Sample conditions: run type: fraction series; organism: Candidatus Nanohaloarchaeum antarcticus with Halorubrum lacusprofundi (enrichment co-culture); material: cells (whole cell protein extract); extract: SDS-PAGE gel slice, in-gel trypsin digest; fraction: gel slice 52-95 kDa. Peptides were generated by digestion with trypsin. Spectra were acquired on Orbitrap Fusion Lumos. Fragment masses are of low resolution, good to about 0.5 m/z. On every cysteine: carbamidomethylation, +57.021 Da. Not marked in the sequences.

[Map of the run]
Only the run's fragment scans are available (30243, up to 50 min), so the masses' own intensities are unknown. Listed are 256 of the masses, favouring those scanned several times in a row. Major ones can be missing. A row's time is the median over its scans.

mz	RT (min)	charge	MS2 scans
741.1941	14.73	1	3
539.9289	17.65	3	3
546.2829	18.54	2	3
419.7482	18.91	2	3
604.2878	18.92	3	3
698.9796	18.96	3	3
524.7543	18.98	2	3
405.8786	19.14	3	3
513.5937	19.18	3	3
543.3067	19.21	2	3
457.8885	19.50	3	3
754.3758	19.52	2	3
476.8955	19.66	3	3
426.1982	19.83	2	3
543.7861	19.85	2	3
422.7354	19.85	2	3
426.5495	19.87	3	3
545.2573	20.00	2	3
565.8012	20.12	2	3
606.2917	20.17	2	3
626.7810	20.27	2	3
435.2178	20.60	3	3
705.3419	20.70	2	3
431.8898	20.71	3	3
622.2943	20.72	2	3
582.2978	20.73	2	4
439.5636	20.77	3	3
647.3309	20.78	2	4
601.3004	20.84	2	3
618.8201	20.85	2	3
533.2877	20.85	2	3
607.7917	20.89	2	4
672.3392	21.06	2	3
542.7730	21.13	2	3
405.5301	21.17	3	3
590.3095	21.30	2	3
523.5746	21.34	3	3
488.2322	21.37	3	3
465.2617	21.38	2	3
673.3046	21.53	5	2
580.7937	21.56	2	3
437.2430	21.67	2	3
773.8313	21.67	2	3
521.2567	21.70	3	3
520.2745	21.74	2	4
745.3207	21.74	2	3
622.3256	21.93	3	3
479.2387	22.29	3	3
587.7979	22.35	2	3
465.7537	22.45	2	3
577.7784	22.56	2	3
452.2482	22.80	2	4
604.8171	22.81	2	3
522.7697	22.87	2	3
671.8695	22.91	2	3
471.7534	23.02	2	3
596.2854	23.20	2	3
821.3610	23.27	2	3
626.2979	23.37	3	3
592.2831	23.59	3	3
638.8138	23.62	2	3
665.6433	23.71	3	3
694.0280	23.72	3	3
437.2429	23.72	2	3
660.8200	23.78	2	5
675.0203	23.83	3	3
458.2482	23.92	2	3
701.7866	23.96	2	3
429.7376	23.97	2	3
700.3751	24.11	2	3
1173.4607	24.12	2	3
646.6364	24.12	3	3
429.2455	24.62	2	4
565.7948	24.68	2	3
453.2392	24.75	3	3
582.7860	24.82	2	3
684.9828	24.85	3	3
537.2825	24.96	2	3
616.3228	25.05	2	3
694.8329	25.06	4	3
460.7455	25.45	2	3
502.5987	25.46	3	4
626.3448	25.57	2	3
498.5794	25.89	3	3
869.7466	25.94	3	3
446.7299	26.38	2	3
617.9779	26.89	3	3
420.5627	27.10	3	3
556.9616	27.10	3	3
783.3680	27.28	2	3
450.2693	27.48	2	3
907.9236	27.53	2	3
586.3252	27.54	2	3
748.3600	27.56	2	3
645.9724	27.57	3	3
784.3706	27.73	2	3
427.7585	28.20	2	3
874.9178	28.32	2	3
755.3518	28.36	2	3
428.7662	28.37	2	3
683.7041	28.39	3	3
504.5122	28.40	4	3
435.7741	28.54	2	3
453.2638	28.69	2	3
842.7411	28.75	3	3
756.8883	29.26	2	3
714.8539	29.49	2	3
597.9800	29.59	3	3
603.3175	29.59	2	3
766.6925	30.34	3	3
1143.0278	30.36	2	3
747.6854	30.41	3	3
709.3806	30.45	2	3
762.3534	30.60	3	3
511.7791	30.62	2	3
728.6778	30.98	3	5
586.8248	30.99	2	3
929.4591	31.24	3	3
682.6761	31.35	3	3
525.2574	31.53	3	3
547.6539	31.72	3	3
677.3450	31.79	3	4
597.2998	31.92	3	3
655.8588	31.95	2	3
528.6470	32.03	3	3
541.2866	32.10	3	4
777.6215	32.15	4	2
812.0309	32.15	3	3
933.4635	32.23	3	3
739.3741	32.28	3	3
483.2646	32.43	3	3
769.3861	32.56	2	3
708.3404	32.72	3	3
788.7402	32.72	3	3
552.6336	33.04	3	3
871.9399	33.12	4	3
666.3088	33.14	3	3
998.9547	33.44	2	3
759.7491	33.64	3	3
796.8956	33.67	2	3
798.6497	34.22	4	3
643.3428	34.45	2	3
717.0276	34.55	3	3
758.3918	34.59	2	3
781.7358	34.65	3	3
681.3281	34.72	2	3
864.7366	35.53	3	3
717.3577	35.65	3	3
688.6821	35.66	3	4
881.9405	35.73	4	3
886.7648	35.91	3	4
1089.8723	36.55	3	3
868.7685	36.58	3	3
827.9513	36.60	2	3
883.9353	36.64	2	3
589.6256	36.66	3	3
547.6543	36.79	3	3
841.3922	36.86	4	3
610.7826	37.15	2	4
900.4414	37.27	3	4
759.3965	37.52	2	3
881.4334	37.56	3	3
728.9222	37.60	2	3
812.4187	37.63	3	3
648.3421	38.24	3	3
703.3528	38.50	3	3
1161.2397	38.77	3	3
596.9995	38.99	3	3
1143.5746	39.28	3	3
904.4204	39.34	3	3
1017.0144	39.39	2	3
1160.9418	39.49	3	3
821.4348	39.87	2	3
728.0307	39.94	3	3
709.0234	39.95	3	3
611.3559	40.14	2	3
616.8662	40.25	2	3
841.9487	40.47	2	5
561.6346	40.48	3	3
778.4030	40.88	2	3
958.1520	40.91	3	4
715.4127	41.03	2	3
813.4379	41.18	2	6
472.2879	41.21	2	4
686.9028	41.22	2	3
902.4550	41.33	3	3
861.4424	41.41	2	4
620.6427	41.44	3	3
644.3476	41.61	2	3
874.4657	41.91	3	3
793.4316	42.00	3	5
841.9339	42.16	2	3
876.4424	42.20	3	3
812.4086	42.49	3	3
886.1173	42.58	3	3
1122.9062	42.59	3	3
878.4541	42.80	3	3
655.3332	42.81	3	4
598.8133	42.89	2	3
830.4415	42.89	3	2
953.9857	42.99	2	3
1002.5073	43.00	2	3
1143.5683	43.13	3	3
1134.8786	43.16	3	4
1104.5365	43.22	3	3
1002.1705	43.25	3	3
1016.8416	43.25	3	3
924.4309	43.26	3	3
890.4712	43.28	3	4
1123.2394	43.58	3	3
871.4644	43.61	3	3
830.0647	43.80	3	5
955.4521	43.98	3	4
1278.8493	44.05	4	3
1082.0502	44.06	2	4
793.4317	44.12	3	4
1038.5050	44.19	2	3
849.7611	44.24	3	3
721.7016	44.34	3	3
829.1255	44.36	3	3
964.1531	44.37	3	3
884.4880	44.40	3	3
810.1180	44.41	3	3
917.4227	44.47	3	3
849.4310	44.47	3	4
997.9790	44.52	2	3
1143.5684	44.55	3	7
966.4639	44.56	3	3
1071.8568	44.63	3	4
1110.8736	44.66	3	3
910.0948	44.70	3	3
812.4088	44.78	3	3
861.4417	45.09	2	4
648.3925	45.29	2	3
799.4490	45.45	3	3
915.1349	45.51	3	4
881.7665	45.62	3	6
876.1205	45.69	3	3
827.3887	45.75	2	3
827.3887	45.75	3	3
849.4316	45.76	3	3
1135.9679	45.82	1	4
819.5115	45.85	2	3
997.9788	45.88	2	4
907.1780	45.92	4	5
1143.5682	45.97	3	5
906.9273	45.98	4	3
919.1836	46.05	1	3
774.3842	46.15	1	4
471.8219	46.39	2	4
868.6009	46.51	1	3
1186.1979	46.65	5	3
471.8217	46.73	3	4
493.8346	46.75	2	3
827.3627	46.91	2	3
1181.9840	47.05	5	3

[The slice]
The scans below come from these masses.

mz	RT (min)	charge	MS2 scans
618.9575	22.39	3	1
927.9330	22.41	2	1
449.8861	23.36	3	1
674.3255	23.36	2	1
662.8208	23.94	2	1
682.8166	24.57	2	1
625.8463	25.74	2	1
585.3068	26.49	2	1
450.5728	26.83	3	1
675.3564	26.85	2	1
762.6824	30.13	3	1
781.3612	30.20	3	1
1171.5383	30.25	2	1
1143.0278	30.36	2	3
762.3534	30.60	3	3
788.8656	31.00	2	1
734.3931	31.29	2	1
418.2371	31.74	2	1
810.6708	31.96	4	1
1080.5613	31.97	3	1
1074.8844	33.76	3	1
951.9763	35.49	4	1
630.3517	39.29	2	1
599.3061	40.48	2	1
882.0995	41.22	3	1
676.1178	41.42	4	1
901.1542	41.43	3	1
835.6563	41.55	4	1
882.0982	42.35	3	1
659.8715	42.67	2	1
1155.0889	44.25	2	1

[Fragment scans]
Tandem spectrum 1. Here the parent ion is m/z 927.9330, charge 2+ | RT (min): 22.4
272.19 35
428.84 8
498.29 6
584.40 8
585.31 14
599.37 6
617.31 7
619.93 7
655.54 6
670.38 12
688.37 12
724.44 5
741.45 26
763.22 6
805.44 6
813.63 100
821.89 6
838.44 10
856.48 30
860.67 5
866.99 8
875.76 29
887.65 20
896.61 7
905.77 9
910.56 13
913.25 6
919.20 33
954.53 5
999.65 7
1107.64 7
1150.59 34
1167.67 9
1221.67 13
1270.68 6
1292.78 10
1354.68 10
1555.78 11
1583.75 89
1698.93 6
Peptide candidates:
- GGDTGSAAAPVDDRSPEPR (confidence 0.99)
Fragment ions:
  272.19 y2+
  498.29 y4+
  584.40 y10++
  585.31 y5+
  599.37 b8-H2O+
  617.31 b8+
  619.93 y11++
  655.54 y12++
  670.38 b9-H2O+
  688.37 b9+
  724.44 y6-NH3+
  741.45 y6+
  763.22 y15++
  813.63 y16++
  838.44 y7-H2O+
  856.48 y7+
  919.20 p-H2O++
  954.53 y8-NH3+
  999.65 b12+
  1150.59 y10-NH3+
  1167.67 y10+
  1221.67 y11-NH3+
  1270.68 b14+
  1555.78 a17+
  1583.75 b17+

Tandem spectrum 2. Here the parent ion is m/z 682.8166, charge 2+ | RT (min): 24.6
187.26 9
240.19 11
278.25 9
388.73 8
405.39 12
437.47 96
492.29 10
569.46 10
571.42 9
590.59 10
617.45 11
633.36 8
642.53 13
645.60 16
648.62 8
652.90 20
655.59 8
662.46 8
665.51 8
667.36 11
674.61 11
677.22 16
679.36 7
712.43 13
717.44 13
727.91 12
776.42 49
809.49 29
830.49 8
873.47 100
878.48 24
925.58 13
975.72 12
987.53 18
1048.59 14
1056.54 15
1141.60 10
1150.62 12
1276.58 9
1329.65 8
Peptide candidates:
- VDYNPPGGM(+15.99)GVSR (confidence 0.98)
Fragment ions:
  187.26 a2+
  388.73 y8++
  437.47 y9++
  492.29 b4+
  571.42 b5-H2O+
  633.36 y12++
  662.46 y7-NH3+
  679.36 y7+
  776.42 y8+
  873.47 y9+
  987.53 y10+
  1150.62 y11+

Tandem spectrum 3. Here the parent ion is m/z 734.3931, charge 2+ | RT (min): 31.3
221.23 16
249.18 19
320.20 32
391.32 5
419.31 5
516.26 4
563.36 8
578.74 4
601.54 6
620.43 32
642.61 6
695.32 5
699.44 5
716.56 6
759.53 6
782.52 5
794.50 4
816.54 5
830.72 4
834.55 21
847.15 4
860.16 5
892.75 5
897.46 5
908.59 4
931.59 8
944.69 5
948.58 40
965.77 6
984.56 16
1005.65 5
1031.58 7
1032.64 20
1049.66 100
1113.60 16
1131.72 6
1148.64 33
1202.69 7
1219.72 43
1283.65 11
Peptide candidates:
- TFAVTNTLGSTVTR (confidence 0.99)
Fragment ions:
  221.23 a2+
  249.18 b2+
  320.20 b3+
  391.32 a4+
  419.31 b4+
  563.36 y5+
  620.43 y6+
  716.56 y7-NH3+
  816.54 y8-H2O+
  834.55 y8+
  931.59 y9-NH3+
  948.58 y9+
  1031.58 y10-H2O+
  1032.64 y10-NH3+
  1049.66 y10+
  1131.72 y11-NH3+
  1148.64 y11+
  1202.69 y12-NH3+
  1219.72 y12+

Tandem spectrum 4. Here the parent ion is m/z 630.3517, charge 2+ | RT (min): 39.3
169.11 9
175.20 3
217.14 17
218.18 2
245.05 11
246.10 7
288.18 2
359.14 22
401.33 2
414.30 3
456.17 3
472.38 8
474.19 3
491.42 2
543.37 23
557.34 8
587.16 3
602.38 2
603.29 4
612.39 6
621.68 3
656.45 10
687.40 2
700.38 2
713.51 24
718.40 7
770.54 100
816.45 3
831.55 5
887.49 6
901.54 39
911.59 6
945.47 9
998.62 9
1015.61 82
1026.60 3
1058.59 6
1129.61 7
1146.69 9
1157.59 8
Peptide candidates:
- LMNLGGIAAIMR (confidence 0.90)
Fragment ions:
  175.20 y1+
  217.14 a2+
  245.05 b2+
  288.18 y2-H2O+
  359.14 b3+
  401.33 y3-H2O+
  472.38 b4+
  543.37 y5-H2O+
  656.45 y6-H2O+
  713.51 y7-H2O+
  770.54 b8+
  901.54 y9+
  998.62 y10-NH3+
  1015.61 y10+
  1129.61 y11-NH3+
  1146.69 y11+

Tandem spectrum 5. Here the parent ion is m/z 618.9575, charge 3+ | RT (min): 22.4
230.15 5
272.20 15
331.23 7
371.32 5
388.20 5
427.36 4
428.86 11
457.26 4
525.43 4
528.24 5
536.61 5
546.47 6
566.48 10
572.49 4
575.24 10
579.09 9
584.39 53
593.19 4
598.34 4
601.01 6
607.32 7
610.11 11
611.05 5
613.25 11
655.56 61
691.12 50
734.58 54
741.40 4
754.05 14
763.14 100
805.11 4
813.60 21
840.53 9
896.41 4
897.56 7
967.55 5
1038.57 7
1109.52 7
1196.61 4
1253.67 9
The same neutral mass as scan 1, at another charge and at about the same time. The peaks in common include that scan's y2+, y6+, y10++, y12++, y15++ and y16++.
Peptide candidates:
- GGDTGSAAAPVDDRSPEPR (confidence 0.99)
Fragment ions:
  230.15 b3+
  272.20 y2+
  331.23 b4+
  388.20 b5+
  428.86 y7++
  457.26 b6-H2O+
  528.24 b7-H2O+
  546.47 b7+
  575.24 y17-H2O+++ or y10-H2O++
  584.39 y10++
  613.25 p-H2O+++
  655.56 y12++
  691.12 y13++
  734.58 y14++
  741.40 y6+
  754.05 y15-H2O++
  763.14 y15++
  813.60 y16++
  1253.67 b14-NH3+

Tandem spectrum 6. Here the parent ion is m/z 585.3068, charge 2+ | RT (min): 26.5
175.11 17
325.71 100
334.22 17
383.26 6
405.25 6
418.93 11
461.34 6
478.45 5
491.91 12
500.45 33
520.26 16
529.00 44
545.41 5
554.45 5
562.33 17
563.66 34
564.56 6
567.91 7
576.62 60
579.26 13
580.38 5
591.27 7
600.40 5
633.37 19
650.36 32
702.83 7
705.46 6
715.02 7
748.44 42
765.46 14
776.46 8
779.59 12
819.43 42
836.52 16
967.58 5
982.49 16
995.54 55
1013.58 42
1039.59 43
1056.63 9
Peptide candidates:
- LGYADATFRR (confidence 0.99)
Fragment ions:
  175.11 y1+
  325.71 y5++
  334.22 b3+
  383.26 y6++
  405.25 b4+
  418.93 y7++
  461.34 y3-NH3+
  478.45 y3+
  500.45 y8++
  520.26 b5+
  529.00 y9++
  562.33 y4-NH3+
  576.62 p-H2O++
  579.26 y4+
  580.38 y4+ isotope
  591.27 b6+
  633.37 y5-NH3+
  650.36 y5+
  748.44 y6-NH3+
  765.46 y6+
  819.43 y7-NH3+
  836.52 y7+
  967.58 a9+
  982.49 y8-NH3+
  995.54 b9+
  1056.63 y9+

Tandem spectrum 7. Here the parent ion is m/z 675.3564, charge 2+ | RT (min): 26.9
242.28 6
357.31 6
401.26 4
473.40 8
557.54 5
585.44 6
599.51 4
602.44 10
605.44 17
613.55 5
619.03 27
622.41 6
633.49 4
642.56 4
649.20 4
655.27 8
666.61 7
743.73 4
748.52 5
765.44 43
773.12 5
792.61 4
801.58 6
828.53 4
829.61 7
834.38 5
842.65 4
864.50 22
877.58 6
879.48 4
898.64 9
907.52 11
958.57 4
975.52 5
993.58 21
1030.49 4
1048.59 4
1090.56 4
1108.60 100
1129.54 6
Peptide candidates:
- LKDEVYEAINR (confidence 0.99)
Fragment ions:
  242.28 b2+
  357.31 b3+
  473.40 y4+
  602.44 y5+
  619.03 y10++
  666.61 p-H2O++
  748.52 b6+
  765.44 y6+
  864.50 y7+
  877.58 b7+
  975.52 y8-H2O+
  993.58 y8+
  1090.56 y9-H2O+
  1108.60 y9+

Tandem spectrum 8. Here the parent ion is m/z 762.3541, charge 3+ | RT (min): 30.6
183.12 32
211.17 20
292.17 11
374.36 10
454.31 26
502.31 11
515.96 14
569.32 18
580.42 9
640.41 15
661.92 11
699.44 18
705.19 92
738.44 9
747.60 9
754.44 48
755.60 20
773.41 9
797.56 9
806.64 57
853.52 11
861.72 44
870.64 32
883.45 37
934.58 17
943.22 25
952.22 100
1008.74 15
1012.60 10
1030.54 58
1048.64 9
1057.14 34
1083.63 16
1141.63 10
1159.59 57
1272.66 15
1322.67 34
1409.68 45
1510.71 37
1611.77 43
Peptide candidates:
- ATPIYQTTSYEFENADHAAR (confidence 0.99)
Fragment ions:
  454.31 y4+
  515.96 y9++
  569.32 y5+
  580.42 y10++
  640.41 y6+
  661.92 y11++
  705.19 y18+++ or y12++
  754.44 y7+
  755.60 y7+ isotope
  797.56 y14-H2O++
  806.64 y14++
  870.64 y15++
  883.45 y8+
  943.22 y16-H2O++
  952.22 y16++
  1008.74 y17++
  1030.54 y9+
  1057.14 y18++
  1159.59 y10+
  1322.67 y11+
  1409.68 y12+
  1510.71 y13+
  1611.77 y14+

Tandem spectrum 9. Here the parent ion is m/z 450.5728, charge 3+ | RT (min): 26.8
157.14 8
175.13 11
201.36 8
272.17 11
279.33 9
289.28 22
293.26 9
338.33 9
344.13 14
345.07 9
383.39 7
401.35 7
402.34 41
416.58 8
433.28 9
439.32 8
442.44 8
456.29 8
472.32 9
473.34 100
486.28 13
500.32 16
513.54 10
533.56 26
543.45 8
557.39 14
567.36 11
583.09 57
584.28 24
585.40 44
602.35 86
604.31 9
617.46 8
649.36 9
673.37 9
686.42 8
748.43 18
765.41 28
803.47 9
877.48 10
The same neutral mass as scan 7, at another charge and at about the same time. Recurring here: scan 7's b6+, b7+, y4+, y5+ and y6+.
Peptide candidates:
- LKDEVYEAINR (confidence 0.99)
Fragment ions:
  157.14 y1-H2O+
  175.13 y1+
  272.17 y2-NH3+
  289.28 y2+
  383.39 y6++
  402.34 y3+
  439.32 b7++
  456.29 y4-NH3+
  473.34 y4+
  486.28 b4+
  567.36 b5-H2O+
  585.40 b5+
  602.35 y5+
  748.43 b6+
  765.41 y6+
  877.48 b7+

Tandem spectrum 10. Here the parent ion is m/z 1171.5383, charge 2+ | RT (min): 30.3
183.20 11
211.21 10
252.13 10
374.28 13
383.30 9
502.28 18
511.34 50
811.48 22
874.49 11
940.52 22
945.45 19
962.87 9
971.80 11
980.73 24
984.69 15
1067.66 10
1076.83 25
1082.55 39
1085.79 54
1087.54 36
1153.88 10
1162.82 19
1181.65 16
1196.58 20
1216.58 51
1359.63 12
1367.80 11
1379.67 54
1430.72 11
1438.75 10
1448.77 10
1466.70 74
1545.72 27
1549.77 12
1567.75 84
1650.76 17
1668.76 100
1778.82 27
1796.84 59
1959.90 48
Peptide candidates: no confident match

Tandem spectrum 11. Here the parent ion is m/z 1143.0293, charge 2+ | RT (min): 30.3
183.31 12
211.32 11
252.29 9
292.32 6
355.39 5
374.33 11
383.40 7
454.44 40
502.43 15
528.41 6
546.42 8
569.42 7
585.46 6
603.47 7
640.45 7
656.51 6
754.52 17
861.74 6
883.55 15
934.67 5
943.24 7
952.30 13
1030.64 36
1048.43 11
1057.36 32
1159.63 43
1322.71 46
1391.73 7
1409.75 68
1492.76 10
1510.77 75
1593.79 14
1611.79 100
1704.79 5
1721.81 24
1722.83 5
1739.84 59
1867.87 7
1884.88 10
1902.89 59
The same neutral mass as scan 8, at another charge and at about the same time. The peaks in common include scan 8's y9+, y10+, y11+, y12+, y13+, y14+, y16++ and y18++.
Peptide candidates:
- ATPIYQTTSYEFENADHAAR (confidence 0.99)
Fragment ions:
  252.29 b3-H2O+
  355.39 a4+
  383.40 b4+
  454.44 y4+
  528.41 b5-H2O+
  546.42 b5+
  569.42 y5+
  640.45 y6+
  656.51 b6-H2O+
  754.52 y7+
  861.74 y15-H2O++
  883.55 y8+
  943.24 y16-H2O++
  952.30 y16++
  1030.64 y9+
  1057.36 y18++
  1159.63 y10+
  1322.71 y11+
  1391.73 y12-H2O+
  1409.75 y12+
  1492.76 y13-H2O+
  1510.77 y13+
  1593.79 y14-H2O+
  1611.79 y14+
  1721.81 y15-H2O+
  1739.84 y15+
  1884.88 y16-H2O+
  1902.89 y16+

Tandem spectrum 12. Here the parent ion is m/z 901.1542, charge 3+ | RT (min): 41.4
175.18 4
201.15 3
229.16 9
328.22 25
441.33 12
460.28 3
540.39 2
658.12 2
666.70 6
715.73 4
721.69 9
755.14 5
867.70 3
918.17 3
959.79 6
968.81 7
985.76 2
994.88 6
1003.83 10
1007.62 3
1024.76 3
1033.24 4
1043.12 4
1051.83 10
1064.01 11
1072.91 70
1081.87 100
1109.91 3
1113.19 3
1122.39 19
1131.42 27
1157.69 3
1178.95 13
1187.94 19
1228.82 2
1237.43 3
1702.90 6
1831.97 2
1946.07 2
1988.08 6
Peptide candidates:
- DLVIVPETTSLSDLLVQFRDERR (confidence 0.99)
Fragment ions:
  175.18 y1+
  201.15 a2+
  229.16 b2+
  328.22 b3+
  441.33 b4+
  460.28 y3+
  540.39 b5+
  666.70 y10++
  721.69 y18+++
  918.17 y15++
  959.79 y16-H2O++
  968.81 y16++
  1033.24 y17++
  1064.01 b19++
  1072.91 y18-H2O++ or y18-NH3++
  1081.87 y18++
  1131.42 y19++
  1178.95 y20-H2O++
  1187.94 y20++
  1237.43 y21++

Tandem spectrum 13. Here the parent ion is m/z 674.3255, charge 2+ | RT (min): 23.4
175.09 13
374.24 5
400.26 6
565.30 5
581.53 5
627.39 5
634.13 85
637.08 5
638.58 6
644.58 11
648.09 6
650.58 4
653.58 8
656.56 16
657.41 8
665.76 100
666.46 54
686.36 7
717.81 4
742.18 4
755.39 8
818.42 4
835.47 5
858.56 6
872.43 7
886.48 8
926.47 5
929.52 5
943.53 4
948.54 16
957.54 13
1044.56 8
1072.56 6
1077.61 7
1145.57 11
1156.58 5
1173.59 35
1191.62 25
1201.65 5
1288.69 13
Peptide candidates:
- RNELNQMASER (confidence 0.99)
Fragment ions:
  175.09 y1+
  374.24 y3-NH3+
  400.26 b3+
  627.39 b5+
  665.76 p-H2O++
  755.39 b6+
  818.42 y7-NH3+
  835.47 y7+
  858.56 a7+
  886.48 b7+
  929.52 a8+
  948.54 y8+
  957.54 b8+
  1044.56 b9+
  1077.61 y9+
  1145.57 a10+
  1156.58 b10-NH3+
  1173.59 b10+
  1191.62 y10+

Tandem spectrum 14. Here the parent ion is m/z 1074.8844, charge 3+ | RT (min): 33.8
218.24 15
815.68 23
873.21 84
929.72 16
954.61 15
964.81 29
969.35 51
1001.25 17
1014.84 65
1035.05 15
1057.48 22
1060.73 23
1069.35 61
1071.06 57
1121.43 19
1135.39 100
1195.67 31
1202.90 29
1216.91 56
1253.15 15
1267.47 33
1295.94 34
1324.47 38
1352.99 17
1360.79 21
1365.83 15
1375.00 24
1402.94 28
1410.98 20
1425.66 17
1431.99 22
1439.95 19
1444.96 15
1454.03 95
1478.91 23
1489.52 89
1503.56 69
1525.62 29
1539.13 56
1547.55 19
Peptide candidates:
- (-17.03)-QGASSTYRPVSIQRDDIAVLQYTGGTTGVAK (confidence 0.99)
Fragment ions:
  218.24 y2+
  815.68 b15++
  873.21 b16++
  929.72 b17++
  954.61 y10+
  964.81 b18++
  1014.84 b19++
  1071.06 b20++
  1135.39 b21++
  1195.67 y12+
  1216.91 b22++
  1267.47 b23++
  1295.94 b24++
  1324.47 b25++
  1365.83 y14+
  1375.00 b26++
  1425.66 b27++
  1439.95 y27-H2O++
  1444.96 b28-H2O++
  1454.03 b28++
  1478.91 y15+
  1503.56 b29++
  1539.13 b30++
  1547.55 y30-H2O++

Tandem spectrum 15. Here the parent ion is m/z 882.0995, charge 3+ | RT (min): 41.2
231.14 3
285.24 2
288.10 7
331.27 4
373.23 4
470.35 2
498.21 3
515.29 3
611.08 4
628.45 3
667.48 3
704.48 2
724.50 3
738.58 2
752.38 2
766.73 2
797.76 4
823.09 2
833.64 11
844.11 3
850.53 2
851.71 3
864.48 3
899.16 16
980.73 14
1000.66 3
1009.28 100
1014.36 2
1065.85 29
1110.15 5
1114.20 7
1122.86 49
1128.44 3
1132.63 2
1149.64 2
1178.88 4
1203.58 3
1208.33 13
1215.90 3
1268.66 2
Peptide candidates:
- TEGINIGYMAFNIAAVEEFQDRR (confidence 0.99)
Fragment ions:
  231.14 b2+
  288.10 b3+
  331.27 y2+
  373.23 a4+
  498.21 b5-NH3+
  515.29 b5+
  611.08 y10++
  628.45 b6+
  724.50 y12++
  833.64 y14++ or b16++
  850.53 y6+
  899.16 y15++
  980.73 y16++
  1009.28 y17++
  1065.85 y18++
  1122.86 y19++
  1132.63 y9-NH3+
  1149.64 y9+
  1203.58 y10-NH3+

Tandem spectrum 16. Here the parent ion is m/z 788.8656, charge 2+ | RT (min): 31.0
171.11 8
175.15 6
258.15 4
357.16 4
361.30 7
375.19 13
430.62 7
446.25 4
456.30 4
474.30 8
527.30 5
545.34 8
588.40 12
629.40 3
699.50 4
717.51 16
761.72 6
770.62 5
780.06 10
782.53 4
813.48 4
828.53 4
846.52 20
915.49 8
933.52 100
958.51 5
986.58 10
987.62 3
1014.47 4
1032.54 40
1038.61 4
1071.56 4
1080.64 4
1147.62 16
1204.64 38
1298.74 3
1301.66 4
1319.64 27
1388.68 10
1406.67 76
Peptide candidates:
- AVSDGDVSEENLWR (confidence 0.99)
Fragment ions:
  171.11 b2+
  175.15 y1+
  258.15 b3+
  361.30 y2+
  456.30 y3-H2O+
  474.30 y3+
  527.30 b6-H2O+
  545.34 b6+
  588.40 y4+
  699.50 y5-H2O+
  717.51 y5+
  780.06 p-H2O++
  828.53 y6-H2O+
  846.52 y6+
  915.49 y7-H2O+
  933.52 y7+
  1014.47 y8-H2O+
  1032.54 y8+
  1147.62 y9+
  1204.64 y10+
  1301.66 y11-H2O+
  1319.64 y11+
  1388.68 y12-H2O+
  1406.67 y12+

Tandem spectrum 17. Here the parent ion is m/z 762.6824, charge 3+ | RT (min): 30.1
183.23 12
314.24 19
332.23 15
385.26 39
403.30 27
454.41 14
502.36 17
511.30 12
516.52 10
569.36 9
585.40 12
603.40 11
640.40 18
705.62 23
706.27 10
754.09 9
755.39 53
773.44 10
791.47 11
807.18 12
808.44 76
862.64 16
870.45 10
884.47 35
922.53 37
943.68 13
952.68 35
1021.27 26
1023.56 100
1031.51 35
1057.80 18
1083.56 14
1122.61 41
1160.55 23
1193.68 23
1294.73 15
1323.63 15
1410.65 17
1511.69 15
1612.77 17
Against scan 11, the neutral mass is about 0.98 Da heavier. The peaks in common include scan 11's y4+, y5+, y6+, y16++ and y18++.
Peptide candidates:
- ATPIYQTTSYEFEN(+0.98)ADHAAR (confidence 0.98)
Fragment ions:
  454.41 y4+
  516.52 y9++
  569.36 y5+
  640.40 y6+
  706.27 y12++
  755.39 y7+
  807.18 y14++
  884.47 y8+
  943.68 y16-H2O++
  952.68 y16++
  1021.27 b18++
  1031.51 y9+
  1057.80 y18++
  1160.55 y10+
  1323.63 y11+
  1410.65 y12+
  1511.69 y13+
  1612.77 y14+

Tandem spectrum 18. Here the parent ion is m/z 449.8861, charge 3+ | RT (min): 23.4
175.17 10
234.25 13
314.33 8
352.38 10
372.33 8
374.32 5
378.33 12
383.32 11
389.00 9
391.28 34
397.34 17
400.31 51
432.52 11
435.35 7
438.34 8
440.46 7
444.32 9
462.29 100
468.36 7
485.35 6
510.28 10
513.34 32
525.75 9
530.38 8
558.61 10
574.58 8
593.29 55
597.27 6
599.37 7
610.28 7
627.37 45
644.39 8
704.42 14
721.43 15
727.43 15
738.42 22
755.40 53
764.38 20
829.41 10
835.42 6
Same neutral mass as scan 13, at another charge and at about the same time. Recurring here: scan 13's b3+, b5+, b6+, y1+ and y7+.
Peptide candidates:
- RNELNQMASER (confidence 0.99)
Fragment ions:
  175.17 y1+
  314.33 b5++
  352.38 y6-H2O++
  372.33 a3+
  374.32 y3-NH3+
  378.33 b6++
  391.28 y3+
  400.31 b3+
  462.29 y4+
  485.35 a4+
  513.34 b4+
  530.38 y9-H2O++
  593.29 y5+
  610.28 b5-NH3+
  627.37 b5+
  721.43 y6+
  738.42 b6-NH3+
  755.40 b6+
  835.42 y7+

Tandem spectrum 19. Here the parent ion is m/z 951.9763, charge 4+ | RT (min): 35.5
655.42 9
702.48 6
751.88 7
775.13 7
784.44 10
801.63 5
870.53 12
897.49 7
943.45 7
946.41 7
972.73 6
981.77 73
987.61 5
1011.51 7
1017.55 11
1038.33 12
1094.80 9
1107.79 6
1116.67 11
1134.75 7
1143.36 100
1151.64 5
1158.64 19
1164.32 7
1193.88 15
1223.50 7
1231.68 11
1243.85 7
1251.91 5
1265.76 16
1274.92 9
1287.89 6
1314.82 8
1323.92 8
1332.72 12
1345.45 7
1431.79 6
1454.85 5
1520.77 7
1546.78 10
Peptide candidates:
- LREELNDFVDSTTPLIPSNDSERETQPTLGFQR (confidence 0.90)
Fragment ions:
  775.13 y13++
  870.53 b7+
  981.77 y17++
  1017.55 b8+
  1038.33 y18++
  1094.80 y19++
  1116.67 b9+
  1143.36 y20++
  1158.64 y10-H2O+
  1193.88 y21++
  1231.68 b10+
  1287.89 y23++
  1314.82 y11-H2O+
  1332.72 y11+
  1345.45 y24++
  1520.77 b13+

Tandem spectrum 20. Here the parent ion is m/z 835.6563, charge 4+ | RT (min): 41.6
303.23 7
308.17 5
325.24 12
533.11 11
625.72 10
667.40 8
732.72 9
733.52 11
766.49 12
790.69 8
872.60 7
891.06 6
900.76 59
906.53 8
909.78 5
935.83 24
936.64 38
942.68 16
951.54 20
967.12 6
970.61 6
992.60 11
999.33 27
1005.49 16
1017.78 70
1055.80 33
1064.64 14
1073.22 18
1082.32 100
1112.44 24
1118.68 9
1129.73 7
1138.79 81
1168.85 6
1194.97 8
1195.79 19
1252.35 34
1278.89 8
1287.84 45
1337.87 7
Peptide candidates:
- NPIVGDAVANLLEYAGYDVDRHYYVNDAGR (confidence 0.99)
Fragment ions:
  303.23 y3+
  308.17 b3-NH3+
  325.24 b3+
  533.11 b11++
  625.72 y10++
  667.40 b7+
  766.49 b8+
  900.76 y15++
  935.83 y16++
  951.54 b10+
  1017.78 y17++
  1055.80 b29+++
  1064.64 b11+
  1073.22 y18-H2O++
  1082.32 y18++
  1129.73 y19-H2O++
  1138.79 y19++
  1194.97 y20++
  1252.35 y21++
  1287.84 y22++

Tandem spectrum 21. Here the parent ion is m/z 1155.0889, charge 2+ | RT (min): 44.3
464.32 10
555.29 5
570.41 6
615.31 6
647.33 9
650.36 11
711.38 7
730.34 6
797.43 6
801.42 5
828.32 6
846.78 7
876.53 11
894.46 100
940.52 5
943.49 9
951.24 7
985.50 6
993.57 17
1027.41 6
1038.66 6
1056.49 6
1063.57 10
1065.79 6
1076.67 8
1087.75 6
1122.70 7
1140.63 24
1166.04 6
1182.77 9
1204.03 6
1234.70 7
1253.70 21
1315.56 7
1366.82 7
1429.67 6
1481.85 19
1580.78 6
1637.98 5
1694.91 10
Peptide candidates:
- IAATEEGGVDIIFVPFWTDTK (confidence 0.99)
Fragment ions:
  464.32 y4+
  615.31 b6+
  650.36 y5+
  711.38 b8-H2O+
  797.43 y6+
  828.32 b9+
  876.53 y7-H2O+
  894.46 y7+
  943.49 b10+
  993.57 y8+
  1038.66 b11-H2O+
  1056.49 b11+
  1122.70 y9-H2O+
  1140.63 y9+
  1253.70 y10+
  1366.82 y11+
  1481.85 y12+
  1580.78 y13+
  1637.98 y14+
  1694.91 y15+

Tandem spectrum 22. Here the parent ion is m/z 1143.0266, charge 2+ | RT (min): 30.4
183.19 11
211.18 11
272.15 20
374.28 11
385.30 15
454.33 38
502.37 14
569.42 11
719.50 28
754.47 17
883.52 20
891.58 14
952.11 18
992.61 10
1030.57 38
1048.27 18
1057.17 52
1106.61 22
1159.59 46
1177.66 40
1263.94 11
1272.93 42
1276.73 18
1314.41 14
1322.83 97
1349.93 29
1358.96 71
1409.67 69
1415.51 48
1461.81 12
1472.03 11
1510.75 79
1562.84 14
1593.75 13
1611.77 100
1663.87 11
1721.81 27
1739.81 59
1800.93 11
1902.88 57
The same neutral mass as scan 8, in a different charge state and at about the same time. Recurring here: that scan's y9+, y10+, y11+, y12+, y13+, y14+, y16++ and y18++.
Peptide candidates:
- ATPIYQTTSYEFENADHAAR (confidence 0.99)
Fragment ions:
  454.33 y4+
  569.42 y5+
  754.47 y7+
  883.52 y8+
  952.11 y16++
  1030.57 y9+
  1048.27 y18-H2O++
  1057.17 y18++
  1159.59 y10+
  1322.83 y11+
  1409.67 y12+
  1510.75 y13+
  1593.75 y14-H2O+
  1611.77 y14+
  1721.81 y15-H2O+
  1739.81 y15+
  1902.88 y16+

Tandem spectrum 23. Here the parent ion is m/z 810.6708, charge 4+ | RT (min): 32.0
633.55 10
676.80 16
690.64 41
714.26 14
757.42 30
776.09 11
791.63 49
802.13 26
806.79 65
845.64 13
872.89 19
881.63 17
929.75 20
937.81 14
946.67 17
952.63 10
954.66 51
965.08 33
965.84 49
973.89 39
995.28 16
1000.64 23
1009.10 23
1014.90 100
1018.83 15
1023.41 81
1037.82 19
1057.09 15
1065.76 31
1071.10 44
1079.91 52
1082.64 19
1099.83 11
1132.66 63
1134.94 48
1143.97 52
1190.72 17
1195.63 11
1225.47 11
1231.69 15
Compared with scan 14, this peptide measures about 17.02 Da heavier. Recurring here: scan 14's y10+. Moved by the same mass, divided by the ion's charge: scan 14's b16++ to 881.63, b19++ to 1023.41, b20++ to 1079.91, b21++ to 1143.97, b22++ to 1225.47.
Peptide candidates:
- QGASSTYRPVSIQRDDIAVLQYTGGTTGVAK (confidence 0.90)
Fragment ions:
  633.55 y7+
  690.64 y8+
  791.63 y9+
  881.63 b16++
  954.66 y10+
  973.89 b18++
  1023.41 b19++
  1079.91 b20++
  1082.64 y11+
  1134.94 b21-H2O++ or b11+
  1143.97 b21++
  1195.63 y23++ or y12+
  1225.47 b22++

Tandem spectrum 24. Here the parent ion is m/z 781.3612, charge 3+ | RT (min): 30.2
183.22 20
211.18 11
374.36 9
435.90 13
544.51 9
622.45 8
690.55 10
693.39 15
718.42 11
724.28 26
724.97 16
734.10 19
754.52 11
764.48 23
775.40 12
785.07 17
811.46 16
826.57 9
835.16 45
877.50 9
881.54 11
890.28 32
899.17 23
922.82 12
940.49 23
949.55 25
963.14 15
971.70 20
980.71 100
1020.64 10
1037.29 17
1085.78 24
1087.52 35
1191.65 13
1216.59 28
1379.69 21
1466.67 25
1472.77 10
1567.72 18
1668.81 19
Peptide candidates: unassigned

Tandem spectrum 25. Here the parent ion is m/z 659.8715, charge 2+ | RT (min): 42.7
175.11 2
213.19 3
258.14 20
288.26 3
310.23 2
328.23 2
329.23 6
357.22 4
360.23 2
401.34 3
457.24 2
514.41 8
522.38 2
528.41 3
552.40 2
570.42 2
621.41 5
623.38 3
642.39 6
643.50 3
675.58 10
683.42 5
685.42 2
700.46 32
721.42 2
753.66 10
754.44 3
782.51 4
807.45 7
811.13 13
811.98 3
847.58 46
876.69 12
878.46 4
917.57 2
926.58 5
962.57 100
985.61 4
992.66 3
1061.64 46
Peptide candidates:
- SGLVDFGELLLR (confidence 0.99)
Fragment ions:
  175.11 y1+
  258.14 b3+
  288.26 y2+
  329.23 a4+
  357.22 b4+
  401.34 y3+
  514.41 y4+
  683.42 y6-NH3+
  700.46 y6+
  847.58 y7+
  962.57 y8+
  1061.64 y9+

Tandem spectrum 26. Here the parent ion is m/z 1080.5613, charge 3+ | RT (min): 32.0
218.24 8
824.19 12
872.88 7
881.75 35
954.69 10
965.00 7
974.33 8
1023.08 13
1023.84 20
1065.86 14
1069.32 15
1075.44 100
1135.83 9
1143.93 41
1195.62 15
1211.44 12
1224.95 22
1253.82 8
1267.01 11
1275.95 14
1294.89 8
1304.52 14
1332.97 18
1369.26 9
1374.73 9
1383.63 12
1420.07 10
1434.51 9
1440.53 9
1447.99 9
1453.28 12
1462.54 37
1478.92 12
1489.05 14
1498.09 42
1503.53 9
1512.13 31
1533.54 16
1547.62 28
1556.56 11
The same neutral mass as scan 23, at another charge and at about the same time. The peaks in common include scan 23's b16++, b19++, b21++ and y10+.
Peptide candidates:
- QGASSTYRPVSIQRDDIAVLQYTGGTTGVAK (confidence 0.90)
Fragment ions:
  218.24 y2+
  824.19 b15++
  881.75 b16++
  954.69 y10+
  1023.08 b19++
  1143.93 b21++
  1195.62 y12+
  1224.95 b22++
  1267.01 b23-H2O++ or b23-NH3++
  1275.95 b23++
  1294.89 y13+
  1304.52 b24++
  1332.97 b25++
  1383.63 b26++
  1453.28 b28-H2O++
  1462.54 b28++
  1478.92 y15+
  1512.13 b29++
  1547.62 b30++ or y30-H2O++
  1556.56 y30++

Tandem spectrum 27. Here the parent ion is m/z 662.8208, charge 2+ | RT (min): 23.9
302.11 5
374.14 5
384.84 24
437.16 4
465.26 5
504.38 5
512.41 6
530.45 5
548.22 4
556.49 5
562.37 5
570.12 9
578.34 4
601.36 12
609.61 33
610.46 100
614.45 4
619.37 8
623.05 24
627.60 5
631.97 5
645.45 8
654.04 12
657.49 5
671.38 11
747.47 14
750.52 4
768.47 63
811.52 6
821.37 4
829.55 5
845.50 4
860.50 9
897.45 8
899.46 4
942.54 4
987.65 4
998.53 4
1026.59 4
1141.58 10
Peptide candidates:
- GEDYIKDASQAK (confidence 0.90)
Fragment ions:
  302.11 b3+
  437.16 a4+
  465.26 b4+
  504.38 y5+
  512.41 y9++
  570.12 y10++
  578.34 b5+
  601.36 y6-H2O+
  619.37 y6+
  654.04 p-H2O++
  747.47 y7+
  821.37 b7+
  860.50 y8+

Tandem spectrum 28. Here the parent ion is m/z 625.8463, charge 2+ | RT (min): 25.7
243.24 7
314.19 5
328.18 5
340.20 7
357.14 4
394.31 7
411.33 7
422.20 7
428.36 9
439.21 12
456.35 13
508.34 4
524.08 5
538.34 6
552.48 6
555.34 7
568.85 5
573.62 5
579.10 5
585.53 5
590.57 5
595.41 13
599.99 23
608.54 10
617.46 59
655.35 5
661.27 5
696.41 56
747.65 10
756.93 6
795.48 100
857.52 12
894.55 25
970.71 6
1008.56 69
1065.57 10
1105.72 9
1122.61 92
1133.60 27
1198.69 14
Peptide candidates:
- KNNVVTSIYGR (confidence 0.99)
Fragment ions:
  243.24 b2+
  340.20 b3-NH3+
  357.14 b3+
  428.36 a4+
  439.21 b4-NH3+
  456.35 b4+
  508.34 y4+
  538.34 b5-NH3+
  555.34 b5+
  595.41 y5+
  696.41 y6+
  795.48 y7+
  894.55 y8+
  1008.56 y9+
  1122.61 y10+

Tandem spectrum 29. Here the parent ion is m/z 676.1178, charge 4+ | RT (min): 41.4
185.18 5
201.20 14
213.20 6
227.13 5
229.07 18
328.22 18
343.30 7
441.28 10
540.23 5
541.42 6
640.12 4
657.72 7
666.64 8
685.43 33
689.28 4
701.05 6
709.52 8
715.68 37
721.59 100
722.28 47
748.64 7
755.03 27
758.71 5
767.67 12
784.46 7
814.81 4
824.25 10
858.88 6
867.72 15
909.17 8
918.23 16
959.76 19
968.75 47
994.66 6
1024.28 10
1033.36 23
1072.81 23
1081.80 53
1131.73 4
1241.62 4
Same neutral mass as scan 12, at another charge and at about the same time. Shared peaks include that scan's b4+, b5+, y10++, y15++, y16++, y17++, y18++ and y18+++.
Peptide candidates:
- DLVIVPETTSLSDLLVQFRDERR (confidence 0.90)
Fragment ions:
  201.20 a2+
  229.07 b2+
  328.22 b3+
  441.28 b4+
  540.23 b5+
  666.64 y10++
  685.43 b13++
  689.28 y17+++
  721.59 y18+++
  767.67 y12++
  824.25 y13++
  867.72 y14++
  909.17 y15-H2O++
  918.23 y15++
  959.76 y16-H2O++
  968.75 y16++
  1024.28 y17-H2O++
  1033.36 y17++
  1072.81 y18-H2O++
  1081.80 y18++

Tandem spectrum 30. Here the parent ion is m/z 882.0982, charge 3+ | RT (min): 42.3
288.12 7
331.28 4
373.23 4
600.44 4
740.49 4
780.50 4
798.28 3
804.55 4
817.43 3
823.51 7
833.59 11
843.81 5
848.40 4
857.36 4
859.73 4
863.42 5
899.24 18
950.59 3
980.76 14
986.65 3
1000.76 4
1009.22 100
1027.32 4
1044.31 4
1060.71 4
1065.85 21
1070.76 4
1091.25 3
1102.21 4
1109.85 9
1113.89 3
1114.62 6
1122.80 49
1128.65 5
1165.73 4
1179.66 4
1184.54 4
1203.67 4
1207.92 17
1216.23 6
Same precursor as scan 15. Shared peaks include that scan's b3+, y2+, y15++, y16++, y17++, y18++ and y19++.
Peptide candidates:
- TEGINIGYMAFNIAAVEEFQDRR (confidence 0.90)
Fragment ions:
  288.12 b3+
  331.28 y2+
  373.23 a4+
  833.59 y14++ or b16++
  848.40 b8+
  899.24 y15++
  980.76 y16++
  1009.22 y17++
  1065.85 y18++
  1122.80 y19++
  1203.67 y10-NH3+
  1207.92 y21++

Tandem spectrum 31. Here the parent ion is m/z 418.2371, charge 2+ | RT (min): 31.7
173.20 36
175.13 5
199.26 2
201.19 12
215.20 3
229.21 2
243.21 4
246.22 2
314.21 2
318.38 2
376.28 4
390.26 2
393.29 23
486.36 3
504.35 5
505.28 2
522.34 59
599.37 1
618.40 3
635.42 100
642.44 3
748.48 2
Peptide candidates:
- SLIEFAR (confidence 0.99)
Fragment ions:
  173.20 a2+
  175.13 y1+
  201.19 b2+
  229.21 y2-NH3+
  246.22 y2+
  318.38 y5++
  376.28 y3-NH3+
  393.29 y3+
  504.35 y4-H2O+
  522.34 y4+
  618.40 y5-NH3+
  635.42 y5+

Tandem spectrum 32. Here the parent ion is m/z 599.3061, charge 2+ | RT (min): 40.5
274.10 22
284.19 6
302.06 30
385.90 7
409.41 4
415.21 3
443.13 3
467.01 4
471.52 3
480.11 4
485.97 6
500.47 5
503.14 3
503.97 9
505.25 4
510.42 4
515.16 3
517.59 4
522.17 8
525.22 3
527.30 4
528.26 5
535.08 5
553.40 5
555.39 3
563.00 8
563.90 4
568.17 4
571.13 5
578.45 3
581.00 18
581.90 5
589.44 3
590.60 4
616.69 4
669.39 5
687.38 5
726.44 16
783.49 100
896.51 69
Peptide candidates:
- DWLGGFLYAR (confidence 0.99)
Fragment ions:
  274.10 a2+
  284.19 b2-H2O+
  302.06 b2+
  415.21 b3+
  505.25 y4-NH3+
  522.17 y4+
  669.39 y5+
  726.44 y6+
  783.49 y7+
  896.51 y8+

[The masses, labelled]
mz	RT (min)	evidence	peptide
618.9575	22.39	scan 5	GGDTGSAAAPVDDRSPEPR
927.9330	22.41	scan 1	GGDTGSAAAPVDDRSPEPR
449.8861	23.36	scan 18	RNELNQMASER
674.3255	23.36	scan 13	RNELNQMASER
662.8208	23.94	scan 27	GEDYIKDASQAK
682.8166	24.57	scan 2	VDYNPPGGM(+15.99)GVSR
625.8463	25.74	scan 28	KNNVVTSIYGR
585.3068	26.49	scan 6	LGYADATFRR
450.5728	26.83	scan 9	LKDEVYEAINR
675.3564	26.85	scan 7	LKDEVYEAINR
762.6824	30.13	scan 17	ATPIYQTTSYEFEN(+0.98)ADHAAR
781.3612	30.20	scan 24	no label
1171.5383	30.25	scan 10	no label
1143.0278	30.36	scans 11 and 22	ATPIYQTTSYEFENADHAAR
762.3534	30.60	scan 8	ATPIYQTTSYEFENADHAAR
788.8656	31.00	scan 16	AVSDGDVSEENLWR
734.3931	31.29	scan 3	TFAVTNTLGSTVTR
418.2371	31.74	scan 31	SLIEFAR
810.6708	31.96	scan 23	QGASSTYRPVSIQRDDIAVLQYTGGTTGVAK
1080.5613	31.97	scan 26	QGASSTYRPVSIQRDDIAVLQYTGGTTGVAK
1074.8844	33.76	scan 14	(-17.03)-QGASSTYRPVSIQRDDIAVLQYTGGTTGVAK
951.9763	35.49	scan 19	LREELNDFVDSTTPLIPSNDSERETQPTLGFQR
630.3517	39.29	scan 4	LMNLGGIAAIMR
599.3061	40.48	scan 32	DWLGGFLYAR
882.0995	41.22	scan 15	TEGINIGYMAFNIAAVEEFQDRR
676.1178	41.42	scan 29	DLVIVPETTSLSDLLVQFRDERR
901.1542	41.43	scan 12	DLVIVPETTSLSDLLVQFRDERR
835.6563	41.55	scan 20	NPIVGDAVANLLEYAGYDVDRHYYVNDAGR
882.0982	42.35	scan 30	TEGINIGYMAFNIAAVEEFQDRR
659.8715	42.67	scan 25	SGLVDFGELLLR
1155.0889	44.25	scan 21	IAATEEGGVDIIFVPFWTDTK